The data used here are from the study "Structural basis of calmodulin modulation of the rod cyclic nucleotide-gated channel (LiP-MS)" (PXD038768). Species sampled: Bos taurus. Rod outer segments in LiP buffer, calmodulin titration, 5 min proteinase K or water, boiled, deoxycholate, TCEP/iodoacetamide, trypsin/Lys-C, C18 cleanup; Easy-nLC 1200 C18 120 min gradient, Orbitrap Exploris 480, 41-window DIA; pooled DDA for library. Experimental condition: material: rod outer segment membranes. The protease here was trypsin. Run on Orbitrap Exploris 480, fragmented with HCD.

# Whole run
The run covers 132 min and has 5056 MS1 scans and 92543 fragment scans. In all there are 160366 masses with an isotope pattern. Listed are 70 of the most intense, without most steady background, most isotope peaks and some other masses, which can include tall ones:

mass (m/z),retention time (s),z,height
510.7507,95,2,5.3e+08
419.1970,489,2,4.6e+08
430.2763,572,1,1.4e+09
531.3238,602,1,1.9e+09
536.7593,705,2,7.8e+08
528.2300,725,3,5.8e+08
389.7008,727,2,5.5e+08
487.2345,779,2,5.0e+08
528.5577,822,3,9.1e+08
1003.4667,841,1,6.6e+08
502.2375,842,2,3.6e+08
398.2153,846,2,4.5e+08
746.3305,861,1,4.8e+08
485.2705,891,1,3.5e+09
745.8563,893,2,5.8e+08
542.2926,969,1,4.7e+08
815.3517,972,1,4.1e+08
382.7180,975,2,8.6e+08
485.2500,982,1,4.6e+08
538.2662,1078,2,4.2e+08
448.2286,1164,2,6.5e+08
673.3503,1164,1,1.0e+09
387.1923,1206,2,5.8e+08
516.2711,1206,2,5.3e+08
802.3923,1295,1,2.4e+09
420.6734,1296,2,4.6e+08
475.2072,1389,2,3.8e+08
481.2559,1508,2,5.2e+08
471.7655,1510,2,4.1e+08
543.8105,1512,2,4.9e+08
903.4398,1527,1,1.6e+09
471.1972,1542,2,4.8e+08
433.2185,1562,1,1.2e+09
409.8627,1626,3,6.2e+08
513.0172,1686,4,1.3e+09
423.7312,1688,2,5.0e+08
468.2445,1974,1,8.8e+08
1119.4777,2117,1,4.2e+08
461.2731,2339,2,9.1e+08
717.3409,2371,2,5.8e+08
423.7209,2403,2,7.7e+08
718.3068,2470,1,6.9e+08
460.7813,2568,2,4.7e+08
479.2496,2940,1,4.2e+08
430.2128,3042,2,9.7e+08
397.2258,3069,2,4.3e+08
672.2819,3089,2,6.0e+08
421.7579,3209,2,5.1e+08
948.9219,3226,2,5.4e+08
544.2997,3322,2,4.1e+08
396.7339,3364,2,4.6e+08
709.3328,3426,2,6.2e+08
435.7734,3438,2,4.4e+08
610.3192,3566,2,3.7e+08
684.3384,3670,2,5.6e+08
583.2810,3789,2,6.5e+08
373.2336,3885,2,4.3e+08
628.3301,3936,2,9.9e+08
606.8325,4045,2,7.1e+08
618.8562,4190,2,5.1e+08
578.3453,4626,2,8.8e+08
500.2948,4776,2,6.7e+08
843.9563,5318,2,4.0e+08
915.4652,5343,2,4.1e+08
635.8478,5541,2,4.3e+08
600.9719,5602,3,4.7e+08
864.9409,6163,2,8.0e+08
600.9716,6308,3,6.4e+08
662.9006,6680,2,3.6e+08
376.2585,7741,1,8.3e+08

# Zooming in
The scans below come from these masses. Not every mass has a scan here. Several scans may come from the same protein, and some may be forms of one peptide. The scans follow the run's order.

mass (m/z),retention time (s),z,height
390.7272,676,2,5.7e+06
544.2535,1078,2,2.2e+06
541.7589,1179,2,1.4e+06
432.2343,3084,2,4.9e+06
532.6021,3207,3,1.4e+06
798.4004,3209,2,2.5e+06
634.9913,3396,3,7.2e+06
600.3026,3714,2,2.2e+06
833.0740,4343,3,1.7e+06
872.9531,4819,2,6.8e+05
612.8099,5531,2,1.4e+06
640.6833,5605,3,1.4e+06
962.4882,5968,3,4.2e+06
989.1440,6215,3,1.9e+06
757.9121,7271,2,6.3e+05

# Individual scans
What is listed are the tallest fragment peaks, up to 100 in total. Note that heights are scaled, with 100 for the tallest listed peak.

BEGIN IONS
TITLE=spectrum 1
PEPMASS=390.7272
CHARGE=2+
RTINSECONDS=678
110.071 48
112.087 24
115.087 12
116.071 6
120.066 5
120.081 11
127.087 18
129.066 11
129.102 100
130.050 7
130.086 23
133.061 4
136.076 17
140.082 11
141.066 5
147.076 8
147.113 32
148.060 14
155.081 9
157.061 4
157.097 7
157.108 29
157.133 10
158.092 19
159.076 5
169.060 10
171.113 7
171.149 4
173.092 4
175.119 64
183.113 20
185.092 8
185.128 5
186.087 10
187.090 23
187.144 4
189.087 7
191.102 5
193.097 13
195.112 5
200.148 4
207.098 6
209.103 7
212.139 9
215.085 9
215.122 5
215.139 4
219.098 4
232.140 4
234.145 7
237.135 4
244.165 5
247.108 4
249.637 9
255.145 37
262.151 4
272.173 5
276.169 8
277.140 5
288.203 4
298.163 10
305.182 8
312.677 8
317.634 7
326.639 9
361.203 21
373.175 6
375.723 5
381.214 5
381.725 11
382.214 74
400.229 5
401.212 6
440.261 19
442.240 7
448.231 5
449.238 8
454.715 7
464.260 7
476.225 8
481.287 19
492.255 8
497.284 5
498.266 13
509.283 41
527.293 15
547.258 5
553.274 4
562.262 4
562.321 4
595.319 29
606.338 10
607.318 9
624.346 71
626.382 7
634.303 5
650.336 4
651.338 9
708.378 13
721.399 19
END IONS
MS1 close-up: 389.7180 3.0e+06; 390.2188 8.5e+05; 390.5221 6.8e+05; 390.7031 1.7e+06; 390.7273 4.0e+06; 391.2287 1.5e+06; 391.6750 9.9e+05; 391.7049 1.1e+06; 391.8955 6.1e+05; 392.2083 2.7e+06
Suggested sequence: RPSPAPR (low, 60%)
Source protein: Cadherin-related family member 1 (CDHR1, Q8WN91), if the peptide is right
Annotated peaks:
prec-NH3²⁺ 382.214
y6 624.346
y1 175.119
b5 509.283
b5²⁺ 255.145
y1-H2O 157.108
imm(R-NH3) 112.087
a5 481.287
y4 440.261
y1-NH3 158.092
y5 527.293
prec-H2O²⁺ 381.725
b6 606.338
y6-NH3 607.318
b5-NH3 492.255
y6²⁺ 312.677
y2 272.173
b2-NH3 237.135

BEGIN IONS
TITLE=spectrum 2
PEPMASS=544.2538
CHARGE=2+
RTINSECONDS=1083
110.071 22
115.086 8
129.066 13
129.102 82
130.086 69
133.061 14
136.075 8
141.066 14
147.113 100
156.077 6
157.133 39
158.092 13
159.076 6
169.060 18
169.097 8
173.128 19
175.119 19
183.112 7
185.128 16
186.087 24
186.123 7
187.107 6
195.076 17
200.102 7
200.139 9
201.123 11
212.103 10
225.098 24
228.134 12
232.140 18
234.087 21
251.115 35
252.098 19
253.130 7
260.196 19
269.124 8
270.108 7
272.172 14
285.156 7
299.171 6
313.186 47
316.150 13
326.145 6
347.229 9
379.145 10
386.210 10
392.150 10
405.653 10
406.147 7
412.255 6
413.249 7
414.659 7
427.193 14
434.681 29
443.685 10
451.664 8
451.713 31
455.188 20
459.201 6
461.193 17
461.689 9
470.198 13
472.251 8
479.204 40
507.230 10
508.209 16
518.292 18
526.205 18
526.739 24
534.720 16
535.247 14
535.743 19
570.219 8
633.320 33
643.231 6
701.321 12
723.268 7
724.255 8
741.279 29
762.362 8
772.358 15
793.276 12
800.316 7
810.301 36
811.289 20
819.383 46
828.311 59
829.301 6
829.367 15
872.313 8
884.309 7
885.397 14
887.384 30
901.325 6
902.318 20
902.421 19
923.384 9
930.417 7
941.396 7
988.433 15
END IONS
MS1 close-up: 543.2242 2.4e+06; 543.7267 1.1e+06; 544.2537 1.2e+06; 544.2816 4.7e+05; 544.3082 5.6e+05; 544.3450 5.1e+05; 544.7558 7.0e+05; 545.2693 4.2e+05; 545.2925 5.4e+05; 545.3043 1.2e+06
Suggested sequence: VTDANDEAPR (fairly high, 90%)
Source protein: Cadherin-related family member 1 (CDHR1, Q8WN91)
Annotated peaks:
y8 887.384
prec-NH3²⁺ 535.743
a2 173.128
y1 175.119
y7 772.358
y9 988.433
prec-H2O²⁺ 535.247
y2 272.172
y1-NH3 158.092
b3 316.150
y6 701.321
b2 201.123
y4 472.251
b2-H2O 183.112

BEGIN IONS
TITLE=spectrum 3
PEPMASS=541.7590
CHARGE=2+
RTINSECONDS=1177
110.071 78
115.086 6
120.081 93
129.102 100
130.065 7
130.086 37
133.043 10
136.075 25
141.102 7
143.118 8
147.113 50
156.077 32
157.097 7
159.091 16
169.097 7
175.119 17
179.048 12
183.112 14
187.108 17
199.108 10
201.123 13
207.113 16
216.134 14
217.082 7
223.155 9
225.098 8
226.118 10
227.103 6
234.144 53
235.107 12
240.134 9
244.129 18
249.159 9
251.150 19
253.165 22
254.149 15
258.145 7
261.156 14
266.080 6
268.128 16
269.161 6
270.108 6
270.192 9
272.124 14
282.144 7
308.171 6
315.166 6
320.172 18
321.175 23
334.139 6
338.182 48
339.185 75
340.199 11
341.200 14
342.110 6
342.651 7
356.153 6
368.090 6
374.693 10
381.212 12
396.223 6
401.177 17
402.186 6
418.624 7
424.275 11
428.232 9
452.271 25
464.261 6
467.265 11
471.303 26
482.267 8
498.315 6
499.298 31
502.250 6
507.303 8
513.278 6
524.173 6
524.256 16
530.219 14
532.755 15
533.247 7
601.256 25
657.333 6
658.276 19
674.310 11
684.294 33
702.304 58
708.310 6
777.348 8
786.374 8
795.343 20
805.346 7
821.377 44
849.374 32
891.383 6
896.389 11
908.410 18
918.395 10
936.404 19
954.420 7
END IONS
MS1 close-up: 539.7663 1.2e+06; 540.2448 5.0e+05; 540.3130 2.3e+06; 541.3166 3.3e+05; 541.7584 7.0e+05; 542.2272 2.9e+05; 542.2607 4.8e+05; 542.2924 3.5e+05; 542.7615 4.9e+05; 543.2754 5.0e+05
Suggested sequence: REDEATFSK (high, 99%)
Source protein: Acylglycerol kinase, mitochondrial (AGK, A6QR07)
Annotated peaks:
y1-H2O 129.102
imm(F) 120.081
b6 702.304
y2 234.144
y1 147.113
a7 821.377
y1-NH3 130.086
b6-H2O 684.294
b7 849.374
b5 601.256
b8 936.404
a8 908.410
b3 401.177
prec-H2O²⁺ 532.755
b4 530.219
y2-H2O 216.134
y3 381.212
a6 674.310
b8-H2O 918.395
b6-H2O²⁺ 342.651
prec-NH3²⁺ 533.247

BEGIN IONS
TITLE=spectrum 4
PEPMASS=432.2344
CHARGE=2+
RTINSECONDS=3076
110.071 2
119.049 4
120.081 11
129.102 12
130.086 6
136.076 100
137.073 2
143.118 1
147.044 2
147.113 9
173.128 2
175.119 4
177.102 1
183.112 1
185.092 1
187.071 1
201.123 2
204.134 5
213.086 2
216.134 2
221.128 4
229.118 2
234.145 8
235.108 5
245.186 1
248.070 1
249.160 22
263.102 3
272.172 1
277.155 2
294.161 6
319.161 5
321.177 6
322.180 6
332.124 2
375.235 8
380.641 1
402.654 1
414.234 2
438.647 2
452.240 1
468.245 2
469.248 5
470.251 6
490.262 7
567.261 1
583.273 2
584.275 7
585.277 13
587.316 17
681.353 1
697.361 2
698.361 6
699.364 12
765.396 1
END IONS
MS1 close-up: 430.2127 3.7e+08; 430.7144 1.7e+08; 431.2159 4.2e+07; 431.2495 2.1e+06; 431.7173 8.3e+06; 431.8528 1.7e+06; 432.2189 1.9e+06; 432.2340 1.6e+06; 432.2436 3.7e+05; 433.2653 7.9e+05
Suggested sequence: no peptide assigned

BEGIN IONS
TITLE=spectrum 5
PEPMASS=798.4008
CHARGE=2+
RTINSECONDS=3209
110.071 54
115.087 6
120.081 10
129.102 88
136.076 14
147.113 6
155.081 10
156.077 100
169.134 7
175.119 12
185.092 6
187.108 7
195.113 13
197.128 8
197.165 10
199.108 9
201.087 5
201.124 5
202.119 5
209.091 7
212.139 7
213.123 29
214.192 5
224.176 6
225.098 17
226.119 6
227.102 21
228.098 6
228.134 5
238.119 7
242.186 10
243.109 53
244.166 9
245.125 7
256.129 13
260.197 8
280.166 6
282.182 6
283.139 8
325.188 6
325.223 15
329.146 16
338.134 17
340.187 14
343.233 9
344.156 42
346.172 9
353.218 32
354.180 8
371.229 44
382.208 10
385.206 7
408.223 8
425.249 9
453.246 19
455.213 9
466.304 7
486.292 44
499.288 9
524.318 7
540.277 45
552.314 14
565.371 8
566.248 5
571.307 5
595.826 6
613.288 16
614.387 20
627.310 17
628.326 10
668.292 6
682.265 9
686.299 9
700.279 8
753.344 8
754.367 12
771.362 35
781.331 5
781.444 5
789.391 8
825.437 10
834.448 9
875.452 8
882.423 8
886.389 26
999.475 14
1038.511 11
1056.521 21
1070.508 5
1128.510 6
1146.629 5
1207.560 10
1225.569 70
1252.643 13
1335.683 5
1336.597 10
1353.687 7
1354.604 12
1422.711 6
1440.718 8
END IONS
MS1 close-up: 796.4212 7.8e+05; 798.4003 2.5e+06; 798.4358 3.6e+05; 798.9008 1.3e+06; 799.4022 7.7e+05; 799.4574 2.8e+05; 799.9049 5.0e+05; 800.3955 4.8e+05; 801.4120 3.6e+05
Suggested sequence: KIEPELDGSSPVTSH (high, 99%)
Source protein: Glucose-6-phosphate isomerase (GPI, Q3ZBD7)
Annotated peaks:
y1 156.077
y12 1225.569
imm(H) 110.071
y2 243.109
y5 540.277
b3 371.229
y3 344.156
y8 771.362
b3-H2O 353.218
y9 886.389
b10 1056.521
internal EP 227.102
y2-H2O 225.098
y6 627.310
internal GSSP 329.146
y12²⁺ 613.288
internal IEP 340.187
y10 999.475
b12 1252.643
y13 1354.604
b10-H2O 1038.511
y12-H2O 1207.560
y13-H2O 1336.597
b7 825.437
b2 242.186
internal EP-CO 199.108
a3 343.233
internal PELD 455.213
b14 1440.718
y8-H2O 753.344
prec-H2O²⁺ 789.391
internal PV 197.128
b13 1353.687
internal PV-CO 169.134
internal SPVT 385.206
internal EP-H2O 209.091
b2-H2O 224.176
internal SP 185.092
y11 1128.510
b14-H2O 1422.711
b13-H2O 1335.683
a2 214.192
internal VT 201.124

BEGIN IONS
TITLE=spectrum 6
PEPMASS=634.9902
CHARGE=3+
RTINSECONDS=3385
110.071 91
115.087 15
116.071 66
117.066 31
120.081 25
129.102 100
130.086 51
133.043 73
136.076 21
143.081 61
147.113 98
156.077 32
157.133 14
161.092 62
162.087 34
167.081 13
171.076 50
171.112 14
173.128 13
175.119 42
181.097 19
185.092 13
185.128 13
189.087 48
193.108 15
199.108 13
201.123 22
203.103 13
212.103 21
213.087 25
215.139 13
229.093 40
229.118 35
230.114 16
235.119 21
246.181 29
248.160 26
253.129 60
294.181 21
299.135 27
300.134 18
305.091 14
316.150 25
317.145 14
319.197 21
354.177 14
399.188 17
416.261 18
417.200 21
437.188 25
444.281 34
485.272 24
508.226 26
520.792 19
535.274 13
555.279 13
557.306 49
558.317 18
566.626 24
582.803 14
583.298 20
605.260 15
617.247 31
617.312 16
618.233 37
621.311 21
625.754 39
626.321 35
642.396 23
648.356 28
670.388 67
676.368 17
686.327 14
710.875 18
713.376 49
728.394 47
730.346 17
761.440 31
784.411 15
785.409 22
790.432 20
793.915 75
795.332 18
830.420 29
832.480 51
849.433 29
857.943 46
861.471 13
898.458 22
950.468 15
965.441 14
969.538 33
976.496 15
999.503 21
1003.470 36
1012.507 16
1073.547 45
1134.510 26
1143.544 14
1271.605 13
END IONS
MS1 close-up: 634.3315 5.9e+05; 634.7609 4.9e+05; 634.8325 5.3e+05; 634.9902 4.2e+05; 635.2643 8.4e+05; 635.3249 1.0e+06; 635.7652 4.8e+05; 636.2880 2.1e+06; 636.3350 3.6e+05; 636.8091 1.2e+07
Suggested sequence: unidentified

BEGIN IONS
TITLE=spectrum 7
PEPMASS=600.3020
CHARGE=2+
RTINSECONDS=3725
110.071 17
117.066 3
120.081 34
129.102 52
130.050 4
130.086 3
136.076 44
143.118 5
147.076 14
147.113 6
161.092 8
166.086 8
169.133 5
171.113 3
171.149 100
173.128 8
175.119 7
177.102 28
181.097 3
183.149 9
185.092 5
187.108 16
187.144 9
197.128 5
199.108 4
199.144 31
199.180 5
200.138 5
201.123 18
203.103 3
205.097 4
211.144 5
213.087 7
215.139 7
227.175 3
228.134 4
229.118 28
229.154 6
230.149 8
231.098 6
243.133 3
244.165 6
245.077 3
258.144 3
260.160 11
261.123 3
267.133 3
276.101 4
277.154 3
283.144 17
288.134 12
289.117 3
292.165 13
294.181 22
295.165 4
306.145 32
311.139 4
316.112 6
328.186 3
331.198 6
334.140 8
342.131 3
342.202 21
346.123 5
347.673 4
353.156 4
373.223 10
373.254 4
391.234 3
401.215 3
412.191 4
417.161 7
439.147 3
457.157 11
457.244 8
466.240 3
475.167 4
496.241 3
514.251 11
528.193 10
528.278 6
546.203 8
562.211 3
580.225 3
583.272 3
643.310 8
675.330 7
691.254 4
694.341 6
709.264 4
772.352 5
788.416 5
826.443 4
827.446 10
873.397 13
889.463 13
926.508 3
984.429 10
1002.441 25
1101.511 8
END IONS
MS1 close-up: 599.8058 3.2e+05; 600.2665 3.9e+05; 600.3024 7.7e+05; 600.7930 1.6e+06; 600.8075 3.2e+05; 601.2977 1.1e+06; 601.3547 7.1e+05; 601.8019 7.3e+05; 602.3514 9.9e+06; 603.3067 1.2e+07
Suggested sequence: YFTLNTESPK (high, 99%)
Source protein: Cholinesterase (BCHE, P32749)
Annotated peaks:
y1-H2O 129.102
imm(Y) 136.076
imm(F) 120.081
a2 283.144
y8 889.463
y6 675.330
y1 147.113
y2 244.165
y3 331.198
y7 788.416
b2 311.139
b3 412.191
y1-NH3 130.086

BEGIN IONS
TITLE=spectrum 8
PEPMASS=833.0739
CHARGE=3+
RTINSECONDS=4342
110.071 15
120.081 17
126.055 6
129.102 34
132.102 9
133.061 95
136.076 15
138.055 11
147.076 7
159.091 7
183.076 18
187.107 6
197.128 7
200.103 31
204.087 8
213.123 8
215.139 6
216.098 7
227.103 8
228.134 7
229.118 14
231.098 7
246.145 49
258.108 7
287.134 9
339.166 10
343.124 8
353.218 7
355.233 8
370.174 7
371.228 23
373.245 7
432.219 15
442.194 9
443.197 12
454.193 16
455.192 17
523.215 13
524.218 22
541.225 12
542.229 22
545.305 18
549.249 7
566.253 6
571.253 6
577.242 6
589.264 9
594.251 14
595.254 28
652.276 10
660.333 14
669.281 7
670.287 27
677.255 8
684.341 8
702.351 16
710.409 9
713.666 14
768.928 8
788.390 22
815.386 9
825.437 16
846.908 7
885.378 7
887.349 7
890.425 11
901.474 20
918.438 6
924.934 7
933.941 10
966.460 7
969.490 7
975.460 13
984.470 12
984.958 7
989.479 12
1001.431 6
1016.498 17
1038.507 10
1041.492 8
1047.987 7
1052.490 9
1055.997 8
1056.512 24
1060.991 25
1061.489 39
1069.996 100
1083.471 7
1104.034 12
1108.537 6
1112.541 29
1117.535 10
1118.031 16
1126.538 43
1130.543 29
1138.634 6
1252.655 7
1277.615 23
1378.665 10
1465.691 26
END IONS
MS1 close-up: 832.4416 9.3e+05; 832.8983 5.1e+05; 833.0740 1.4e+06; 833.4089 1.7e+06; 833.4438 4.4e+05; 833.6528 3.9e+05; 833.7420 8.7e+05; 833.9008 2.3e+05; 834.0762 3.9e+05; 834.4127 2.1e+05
Against scan 5, the neutral mass is about 901.41 Da heavier. The peaks in common include that scan's b3, b7 and b10.
Suggested sequence: KIEPELDGSSPVTSHDSSTNGLIN (high, 99%)
Source protein: Glucose-6-phosphate isomerase (GPI, Q3ZBD7)
Annotated peaks:
b21²⁺ 1069.996
y1 133.061
y2 246.145
b22²⁺ 1126.538
b21-NH3²⁺ 1061.489
b21-H2O²⁺ 1060.991
b10 1056.512
b3 371.228
b22-NH3²⁺ 1118.031
b7 825.437
imm(H) 110.071
y2-NH3 229.118
b19-H2O²⁺ 975.460
b19²⁺ 984.470
b17²⁺ 890.425
b22-H2O²⁺ 1117.535
b10-H2O 1038.507
b18²⁺ 933.941
b6 710.409
internal EP 227.103
b20²⁺ 1041.492
b9 969.490
b18-H2O²⁺ 924.934
y2-H2O 228.134
b16²⁺ 846.908
internal PV 197.128
b3-H2O 353.218
internal TN 216.098

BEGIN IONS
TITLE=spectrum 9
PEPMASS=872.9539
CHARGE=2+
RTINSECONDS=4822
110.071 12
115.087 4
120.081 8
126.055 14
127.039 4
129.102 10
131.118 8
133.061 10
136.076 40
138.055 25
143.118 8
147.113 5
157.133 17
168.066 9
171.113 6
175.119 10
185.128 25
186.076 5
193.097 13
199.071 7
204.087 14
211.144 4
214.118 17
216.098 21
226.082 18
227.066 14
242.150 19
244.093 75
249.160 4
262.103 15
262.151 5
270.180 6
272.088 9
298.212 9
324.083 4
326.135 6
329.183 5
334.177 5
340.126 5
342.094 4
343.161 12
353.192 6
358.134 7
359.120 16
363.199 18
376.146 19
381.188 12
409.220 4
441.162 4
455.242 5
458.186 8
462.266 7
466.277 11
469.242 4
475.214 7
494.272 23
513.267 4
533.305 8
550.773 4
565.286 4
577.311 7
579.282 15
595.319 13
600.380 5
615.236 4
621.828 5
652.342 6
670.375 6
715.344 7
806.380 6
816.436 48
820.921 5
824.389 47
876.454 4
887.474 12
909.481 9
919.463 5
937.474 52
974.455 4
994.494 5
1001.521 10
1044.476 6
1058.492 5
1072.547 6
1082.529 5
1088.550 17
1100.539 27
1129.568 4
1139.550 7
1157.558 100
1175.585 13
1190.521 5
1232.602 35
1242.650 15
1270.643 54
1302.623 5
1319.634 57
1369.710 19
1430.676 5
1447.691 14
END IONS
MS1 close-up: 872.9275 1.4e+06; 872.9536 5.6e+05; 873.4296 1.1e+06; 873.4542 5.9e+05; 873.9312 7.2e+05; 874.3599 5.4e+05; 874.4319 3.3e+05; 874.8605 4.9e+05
Suggested sequence: AILQSGSSNAPWAVTSR (high, 99%)
Source protein: Cholinesterase (BCHE, P32749)
Annotated peaks:
y13 1319.634
y7 816.436
y12 1232.602
b2 185.128
y3 363.199
y10 1088.550
a2 157.133
y14 1447.691
y11 1175.585
y8 887.474
y1 175.119
y9 1001.521
b3 298.212
y5 533.305
y4 462.266
y14-H2O²⁺ 715.344
y2 262.151
y14-NH3 1430.676
internal LQS 329.183

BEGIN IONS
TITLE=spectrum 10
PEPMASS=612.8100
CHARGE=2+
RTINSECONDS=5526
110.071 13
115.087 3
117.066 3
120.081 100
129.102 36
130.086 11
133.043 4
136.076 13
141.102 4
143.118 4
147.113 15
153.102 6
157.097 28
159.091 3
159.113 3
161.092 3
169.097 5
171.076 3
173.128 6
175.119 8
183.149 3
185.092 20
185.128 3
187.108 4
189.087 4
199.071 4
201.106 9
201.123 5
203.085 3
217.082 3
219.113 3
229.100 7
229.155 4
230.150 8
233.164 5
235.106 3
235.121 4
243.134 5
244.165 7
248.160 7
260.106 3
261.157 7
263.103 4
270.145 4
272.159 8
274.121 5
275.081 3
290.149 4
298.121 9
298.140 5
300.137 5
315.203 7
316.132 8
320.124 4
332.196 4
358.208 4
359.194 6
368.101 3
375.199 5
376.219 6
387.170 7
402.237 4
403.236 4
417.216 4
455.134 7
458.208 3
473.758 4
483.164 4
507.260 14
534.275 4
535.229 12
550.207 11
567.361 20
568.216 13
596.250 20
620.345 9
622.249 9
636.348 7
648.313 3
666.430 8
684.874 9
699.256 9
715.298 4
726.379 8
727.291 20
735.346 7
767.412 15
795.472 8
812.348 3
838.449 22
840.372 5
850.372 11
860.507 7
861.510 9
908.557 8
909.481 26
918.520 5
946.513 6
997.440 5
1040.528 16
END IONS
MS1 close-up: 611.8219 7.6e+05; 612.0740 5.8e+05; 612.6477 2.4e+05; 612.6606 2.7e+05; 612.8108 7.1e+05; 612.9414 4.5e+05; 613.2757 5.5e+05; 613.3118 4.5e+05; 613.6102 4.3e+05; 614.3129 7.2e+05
Suggested sequence: SPMAAFLMQTK (high, 99%)
Source protein: Cadherin-related family member 1 (CDHR1, Q8WN91)
Annotated peaks:
imm(F) 120.081
y1-H2O 129.102
a2 157.097
y8 909.481
y7 838.449
b2 185.092
y9 1040.528
y6 767.412
y1 147.113
y4 507.260
y1-NH3 130.086
b3-H2O 298.121
y5 620.345
b3 316.132
y2-H2O 230.150
y2 248.160
b4 387.170
y3-NH3 359.194
y3 376.219
internal MAA 274.121
internal PMA 300.137
internal AFL 332.196
internal AAFL 403.236
y3-H2O 358.208
internal AAF 290.149
b5 458.208

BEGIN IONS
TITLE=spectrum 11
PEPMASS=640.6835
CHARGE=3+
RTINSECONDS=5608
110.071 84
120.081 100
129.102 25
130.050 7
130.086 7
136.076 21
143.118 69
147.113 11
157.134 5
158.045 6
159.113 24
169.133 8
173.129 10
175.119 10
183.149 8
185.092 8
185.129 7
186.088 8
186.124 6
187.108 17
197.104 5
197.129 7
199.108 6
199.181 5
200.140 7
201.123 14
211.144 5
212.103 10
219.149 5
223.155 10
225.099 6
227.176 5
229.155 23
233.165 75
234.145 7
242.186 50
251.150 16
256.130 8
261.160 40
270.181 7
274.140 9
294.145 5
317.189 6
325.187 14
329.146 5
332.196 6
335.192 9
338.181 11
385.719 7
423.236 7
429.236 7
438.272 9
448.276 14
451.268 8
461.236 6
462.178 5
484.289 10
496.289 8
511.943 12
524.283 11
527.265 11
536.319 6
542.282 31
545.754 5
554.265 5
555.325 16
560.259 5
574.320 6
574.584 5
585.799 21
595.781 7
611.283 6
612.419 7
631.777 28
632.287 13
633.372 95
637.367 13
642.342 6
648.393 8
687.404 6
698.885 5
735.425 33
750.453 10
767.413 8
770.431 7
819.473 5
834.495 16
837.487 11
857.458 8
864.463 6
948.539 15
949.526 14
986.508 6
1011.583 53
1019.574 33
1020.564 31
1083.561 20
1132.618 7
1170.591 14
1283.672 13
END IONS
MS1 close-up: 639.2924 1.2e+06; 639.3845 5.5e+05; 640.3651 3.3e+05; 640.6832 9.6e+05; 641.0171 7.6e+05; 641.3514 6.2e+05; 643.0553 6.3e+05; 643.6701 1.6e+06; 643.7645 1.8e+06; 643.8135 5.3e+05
Suggested sequence: SVSLHLLSPESHPLFTR (high, 99%)
Source protein: Cholinesterase (BCHE, P32749)
Annotated peaks:
imm(F) 120.081
y5 633.372
imm(H) 110.071
y9²⁺ 542.282
a2 159.113
y10²⁺ 585.799
y9 1083.561
b2 187.108
y10 1170.591
b6 637.367
y11 1283.672
b8 837.487
internal SLH 338.181
b5 524.283
y1 175.119
b7 750.453
b3 274.140
y7 857.458
a5 496.289
y13²⁺ 767.413
internal SLHL 451.268
b3-H2O 256.130
y3 423.236
y6²⁺ 385.719
y6 770.431
y7²⁺ 429.236
y11²⁺ 642.342
y5²⁺ 317.189
b16-H2O²⁺ 864.463
y4 536.319
y8 986.508
b8-H2O 819.473
y12²⁺ 698.885

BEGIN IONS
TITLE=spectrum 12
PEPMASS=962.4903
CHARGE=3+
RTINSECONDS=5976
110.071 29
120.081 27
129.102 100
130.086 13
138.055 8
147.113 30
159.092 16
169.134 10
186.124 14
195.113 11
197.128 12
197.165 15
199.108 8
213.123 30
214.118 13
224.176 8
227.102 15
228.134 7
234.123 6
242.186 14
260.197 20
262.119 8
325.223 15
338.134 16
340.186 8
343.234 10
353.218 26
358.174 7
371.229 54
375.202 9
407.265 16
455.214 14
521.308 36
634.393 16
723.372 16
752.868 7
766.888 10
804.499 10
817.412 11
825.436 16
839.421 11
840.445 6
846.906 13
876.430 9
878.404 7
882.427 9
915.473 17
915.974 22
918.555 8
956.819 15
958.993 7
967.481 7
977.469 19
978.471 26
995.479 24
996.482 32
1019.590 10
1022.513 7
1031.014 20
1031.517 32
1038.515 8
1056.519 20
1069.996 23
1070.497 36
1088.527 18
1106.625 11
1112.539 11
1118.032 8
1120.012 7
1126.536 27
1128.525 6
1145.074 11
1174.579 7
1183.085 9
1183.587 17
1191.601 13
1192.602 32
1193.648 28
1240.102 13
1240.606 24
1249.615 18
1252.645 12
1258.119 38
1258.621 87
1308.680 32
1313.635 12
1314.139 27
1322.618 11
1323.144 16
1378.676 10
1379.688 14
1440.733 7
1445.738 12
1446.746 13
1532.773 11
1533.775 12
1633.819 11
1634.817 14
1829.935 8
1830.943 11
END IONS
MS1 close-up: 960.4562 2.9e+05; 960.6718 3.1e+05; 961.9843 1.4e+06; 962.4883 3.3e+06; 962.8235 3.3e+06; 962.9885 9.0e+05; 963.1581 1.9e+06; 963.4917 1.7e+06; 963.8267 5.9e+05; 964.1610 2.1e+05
Compared with scan 8, the neutral mass is about 388.25 Da heavier. Shared peaks include scan 8's b3, b7, b10, b16²⁺, b21²⁺ and b22²⁺. Shifted by that mass: scan 8's y1 to 521.308 (y4 here), y2 to 634.393 (y5 here).
Suggested sequence: KIEPELDGSSPVTSHDSSTNGLINFIK (high, 99%)
Source protein: Glucose-6-phosphate isomerase (GPI, Q3ZBD7)
Annotated peaks:
y1-H2O 129.102
y24²⁺ 13C 1258.621
b3 371.229
y24²⁺ 1258.119
b21²⁺ 13C 1070.497
y4 521.308
y20²⁺ 13C 1031.517
y12 1308.680
y1 147.113
imm(H) 110.071
y11 1193.648
y25-NH3²⁺ 1314.139
b22²⁺ 1126.536
imm(F) 120.081
b3-H2O 353.218
b24²⁺ 13C 1240.606
b21²⁺ 1069.996
y17²⁺ 13C 915.974
y20²⁺ 1031.014
y2 260.197
b10 1056.519
y21²⁺ 1088.527
y24-NH3²⁺ 1249.615
b23²⁺ 13C 1183.587
y17²⁺ 915.473
y5 634.393
y3 407.265
y13²⁺ 723.372
b7 825.436
prec-NH3³⁺ 956.819
internal EP 227.102
b2 242.186
internal PELD 455.214
y15 13C 1634.817
b16²⁺ 846.906
b24²⁺ 1240.102
y13 13C 1446.746
y1-NH3 130.086
y14 13C 1533.775
y13 1445.738
b12 1252.645
internal PV 197.128
b25²⁺ 1313.635
y15²⁺ 817.412
y15 1633.819
y10 1106.625
y22²⁺ 1145.074
y14 1532.773
y17 13C 1830.943
y14²⁺ 766.888
a3 343.234
y7 804.499
y9 1019.590
internal PV-CO 169.134
b23²⁺ 1183.085
internal INF 375.202
internal IEP 340.186
b22-NH3²⁺ 1118.032
b2-H2O 224.176
b10-H2O 1038.515
y17 1829.935
internal NF 262.119
internal EP-CO 199.108
y18²⁺ 958.993
internal IN 228.134
b14 1440.733
internal NF-CO 234.123

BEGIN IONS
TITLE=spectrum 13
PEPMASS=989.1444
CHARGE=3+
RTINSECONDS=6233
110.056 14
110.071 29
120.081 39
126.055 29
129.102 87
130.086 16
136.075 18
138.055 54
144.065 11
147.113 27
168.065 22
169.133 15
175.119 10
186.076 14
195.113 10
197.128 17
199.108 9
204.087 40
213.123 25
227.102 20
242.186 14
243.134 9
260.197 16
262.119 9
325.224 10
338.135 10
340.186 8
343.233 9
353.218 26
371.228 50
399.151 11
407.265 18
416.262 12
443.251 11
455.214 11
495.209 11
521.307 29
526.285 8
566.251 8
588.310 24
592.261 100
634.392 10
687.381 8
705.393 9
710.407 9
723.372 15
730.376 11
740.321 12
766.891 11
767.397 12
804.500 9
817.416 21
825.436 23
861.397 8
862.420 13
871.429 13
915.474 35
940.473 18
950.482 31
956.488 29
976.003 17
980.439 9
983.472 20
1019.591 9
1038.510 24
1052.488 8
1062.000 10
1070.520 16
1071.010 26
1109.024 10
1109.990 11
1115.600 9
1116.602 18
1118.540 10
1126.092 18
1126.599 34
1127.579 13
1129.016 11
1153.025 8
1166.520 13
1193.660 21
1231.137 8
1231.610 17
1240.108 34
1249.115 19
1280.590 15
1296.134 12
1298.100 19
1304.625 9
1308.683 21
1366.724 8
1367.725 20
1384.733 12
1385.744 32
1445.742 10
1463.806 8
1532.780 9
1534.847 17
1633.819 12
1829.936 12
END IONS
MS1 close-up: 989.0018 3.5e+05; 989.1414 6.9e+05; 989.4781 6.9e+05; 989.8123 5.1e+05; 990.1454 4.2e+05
Compared with scan 12, the neutral mass is about 79.96 Da heavier. The peaks in common include that scan's y13, y13²⁺, y14, y14²⁺, y15, y15²⁺, y17 and y17²⁺. Shifted by that mass, divided by the ion's charge: that scan's b21²⁺ to 1109.990, b22²⁺ to 1166.520, y20²⁺ to 1071.010, y24²⁺ to 1298.100.
Suggested sequence: KIEPELDGSS[+79.9663]PVTSHDSSTNGLINFIK (medium, 80%); or KIEPELDGS[+79.9663]SPVTSHDSSTNGLINFIK (very low, 20%)
The site of the modification is ambiguous.
Source protein: Glucose-6-phosphate isomerase (GPI, Q3ZBD7)
Annotated peaks, taking the likeliest candidate:
y1-H2O 129.102
b3 371.228
imm(F) 120.081
y17²⁺ 915.474
y4 521.307
imm(H) 110.071
prec-H3PO4³⁺ 956.488
y1 147.113
y20²⁺ 1071.010
b3-H2O 353.218
b10-H3PO4 1038.510
b7 825.436
y11 1193.660
y12 1308.683
y15²⁺ 817.416
prec-NH3³⁺ 983.472
y24²⁺ 1298.100
y24-H3PO4²⁺ 1249.115
y3 407.265
y1-NH3 130.086
y2 260.197
y13²⁺ 723.372
b2 242.186
b22²⁺ 1166.520
y15 1633.819
y14²⁺ 13C 767.397
y17 1829.936
internal PELD 455.214
y14²⁺ 766.891
b21²⁺ 1109.990
y13 1445.742
y20-H2O²⁺ 1062.000
y5 634.392
y9 1019.591
y7 804.500
y14 1532.780
a3 343.233
b6 710.407
b25-H3PO4²⁺ 1304.625
internal IEP 340.186

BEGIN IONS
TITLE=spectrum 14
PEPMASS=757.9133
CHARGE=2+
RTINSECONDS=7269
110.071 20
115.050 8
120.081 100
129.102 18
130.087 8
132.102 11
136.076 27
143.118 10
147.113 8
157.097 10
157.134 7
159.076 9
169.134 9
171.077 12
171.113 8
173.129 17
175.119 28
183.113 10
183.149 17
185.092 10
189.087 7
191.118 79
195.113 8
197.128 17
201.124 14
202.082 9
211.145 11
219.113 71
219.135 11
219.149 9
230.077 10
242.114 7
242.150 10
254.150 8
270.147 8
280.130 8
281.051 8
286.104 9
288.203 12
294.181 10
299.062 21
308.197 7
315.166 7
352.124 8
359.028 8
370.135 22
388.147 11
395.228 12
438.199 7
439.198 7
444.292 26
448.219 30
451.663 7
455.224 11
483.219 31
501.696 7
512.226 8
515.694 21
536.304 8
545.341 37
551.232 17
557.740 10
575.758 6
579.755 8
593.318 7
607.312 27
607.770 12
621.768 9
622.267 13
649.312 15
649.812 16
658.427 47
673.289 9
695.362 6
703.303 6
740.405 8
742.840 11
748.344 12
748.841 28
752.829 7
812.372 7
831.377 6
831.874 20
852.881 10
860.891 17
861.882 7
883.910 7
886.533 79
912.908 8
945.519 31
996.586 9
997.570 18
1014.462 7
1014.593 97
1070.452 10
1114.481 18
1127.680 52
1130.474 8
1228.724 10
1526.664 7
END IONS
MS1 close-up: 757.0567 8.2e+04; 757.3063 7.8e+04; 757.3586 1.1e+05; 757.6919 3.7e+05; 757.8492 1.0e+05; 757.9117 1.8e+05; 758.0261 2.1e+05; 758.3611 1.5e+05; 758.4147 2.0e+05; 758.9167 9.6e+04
Suggested sequence: GGDGTLQEVITGVLR (high, 99%)
Source protein: Acylglycerol kinase, mitochondrial (AGK, A6QR07)
Annotated peaks:
y9 1014.593
y8 886.533
y10 1127.680
y6 658.427
y5 545.341
b6-H2O 483.219
y1 175.119
y4 444.292
b5-H2O 370.135
y9-NH3 997.570
y2 288.203
b5 388.147
y11 1228.724
b3 230.077
y9-H2O 996.586
a3 202.082
b2 115.050

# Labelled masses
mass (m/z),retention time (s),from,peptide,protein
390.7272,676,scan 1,RPSPAPR (uncertain),"CDHR1, if the peptide is right"
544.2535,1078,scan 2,VTDANDEAPR,CDHR1
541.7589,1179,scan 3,REDEATFSK,AGK
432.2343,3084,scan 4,not assigned,-
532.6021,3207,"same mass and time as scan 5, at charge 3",KIEPELDGSSPVTSH,GPI
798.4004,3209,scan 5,KIEPELDGSSPVTSH,GPI
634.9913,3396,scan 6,not assigned,-
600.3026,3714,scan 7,YFTLNTESPK,BCHE
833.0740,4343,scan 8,KIEPELDGSSPVTSHDSSTNGLIN,GPI
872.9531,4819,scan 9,AILQSGSSNAPWAVTSR,BCHE
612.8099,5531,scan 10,SPMAAFLMQTK,CDHR1
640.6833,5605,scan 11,SVSLHLLSPESHPLFTR,BCHE
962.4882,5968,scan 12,KIEPELDGSSPVTSHDSSTNGLINFIK,GPI
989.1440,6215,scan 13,KIEPELDGSS[+79.9663]PVTSHDSSTNGLINFIK (site uncertain),GPI
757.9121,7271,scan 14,GGDGTLQEVITGVLR,AGK

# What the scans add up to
- Scans 2 and 10: 2 peptides of Cadherin-related family member 1 (CDHR1, Q8WN91). These scans cover residues 125-134 and 686-696 of its 867 residues. Scan 1 may belong here too.
- Scans 3 and 14: 2 peptides of Acylglycerol kinase, mitochondrial (AGK, A6QR07). These scans cover residues 123-146 of its 420 residues.
- Scans 5, 8, 12 and 13: 3 peptides of Glucose-6-phosphate isomerase (GPI, Q3ZBD7). These scans cover residues 524-550 of its 557 residues.
- Scans 7, 9 and 11: 3 peptides of Cholinesterase (BCHE, P32749). These scans cover residues 231-264 and 528-537 of its 602 residues.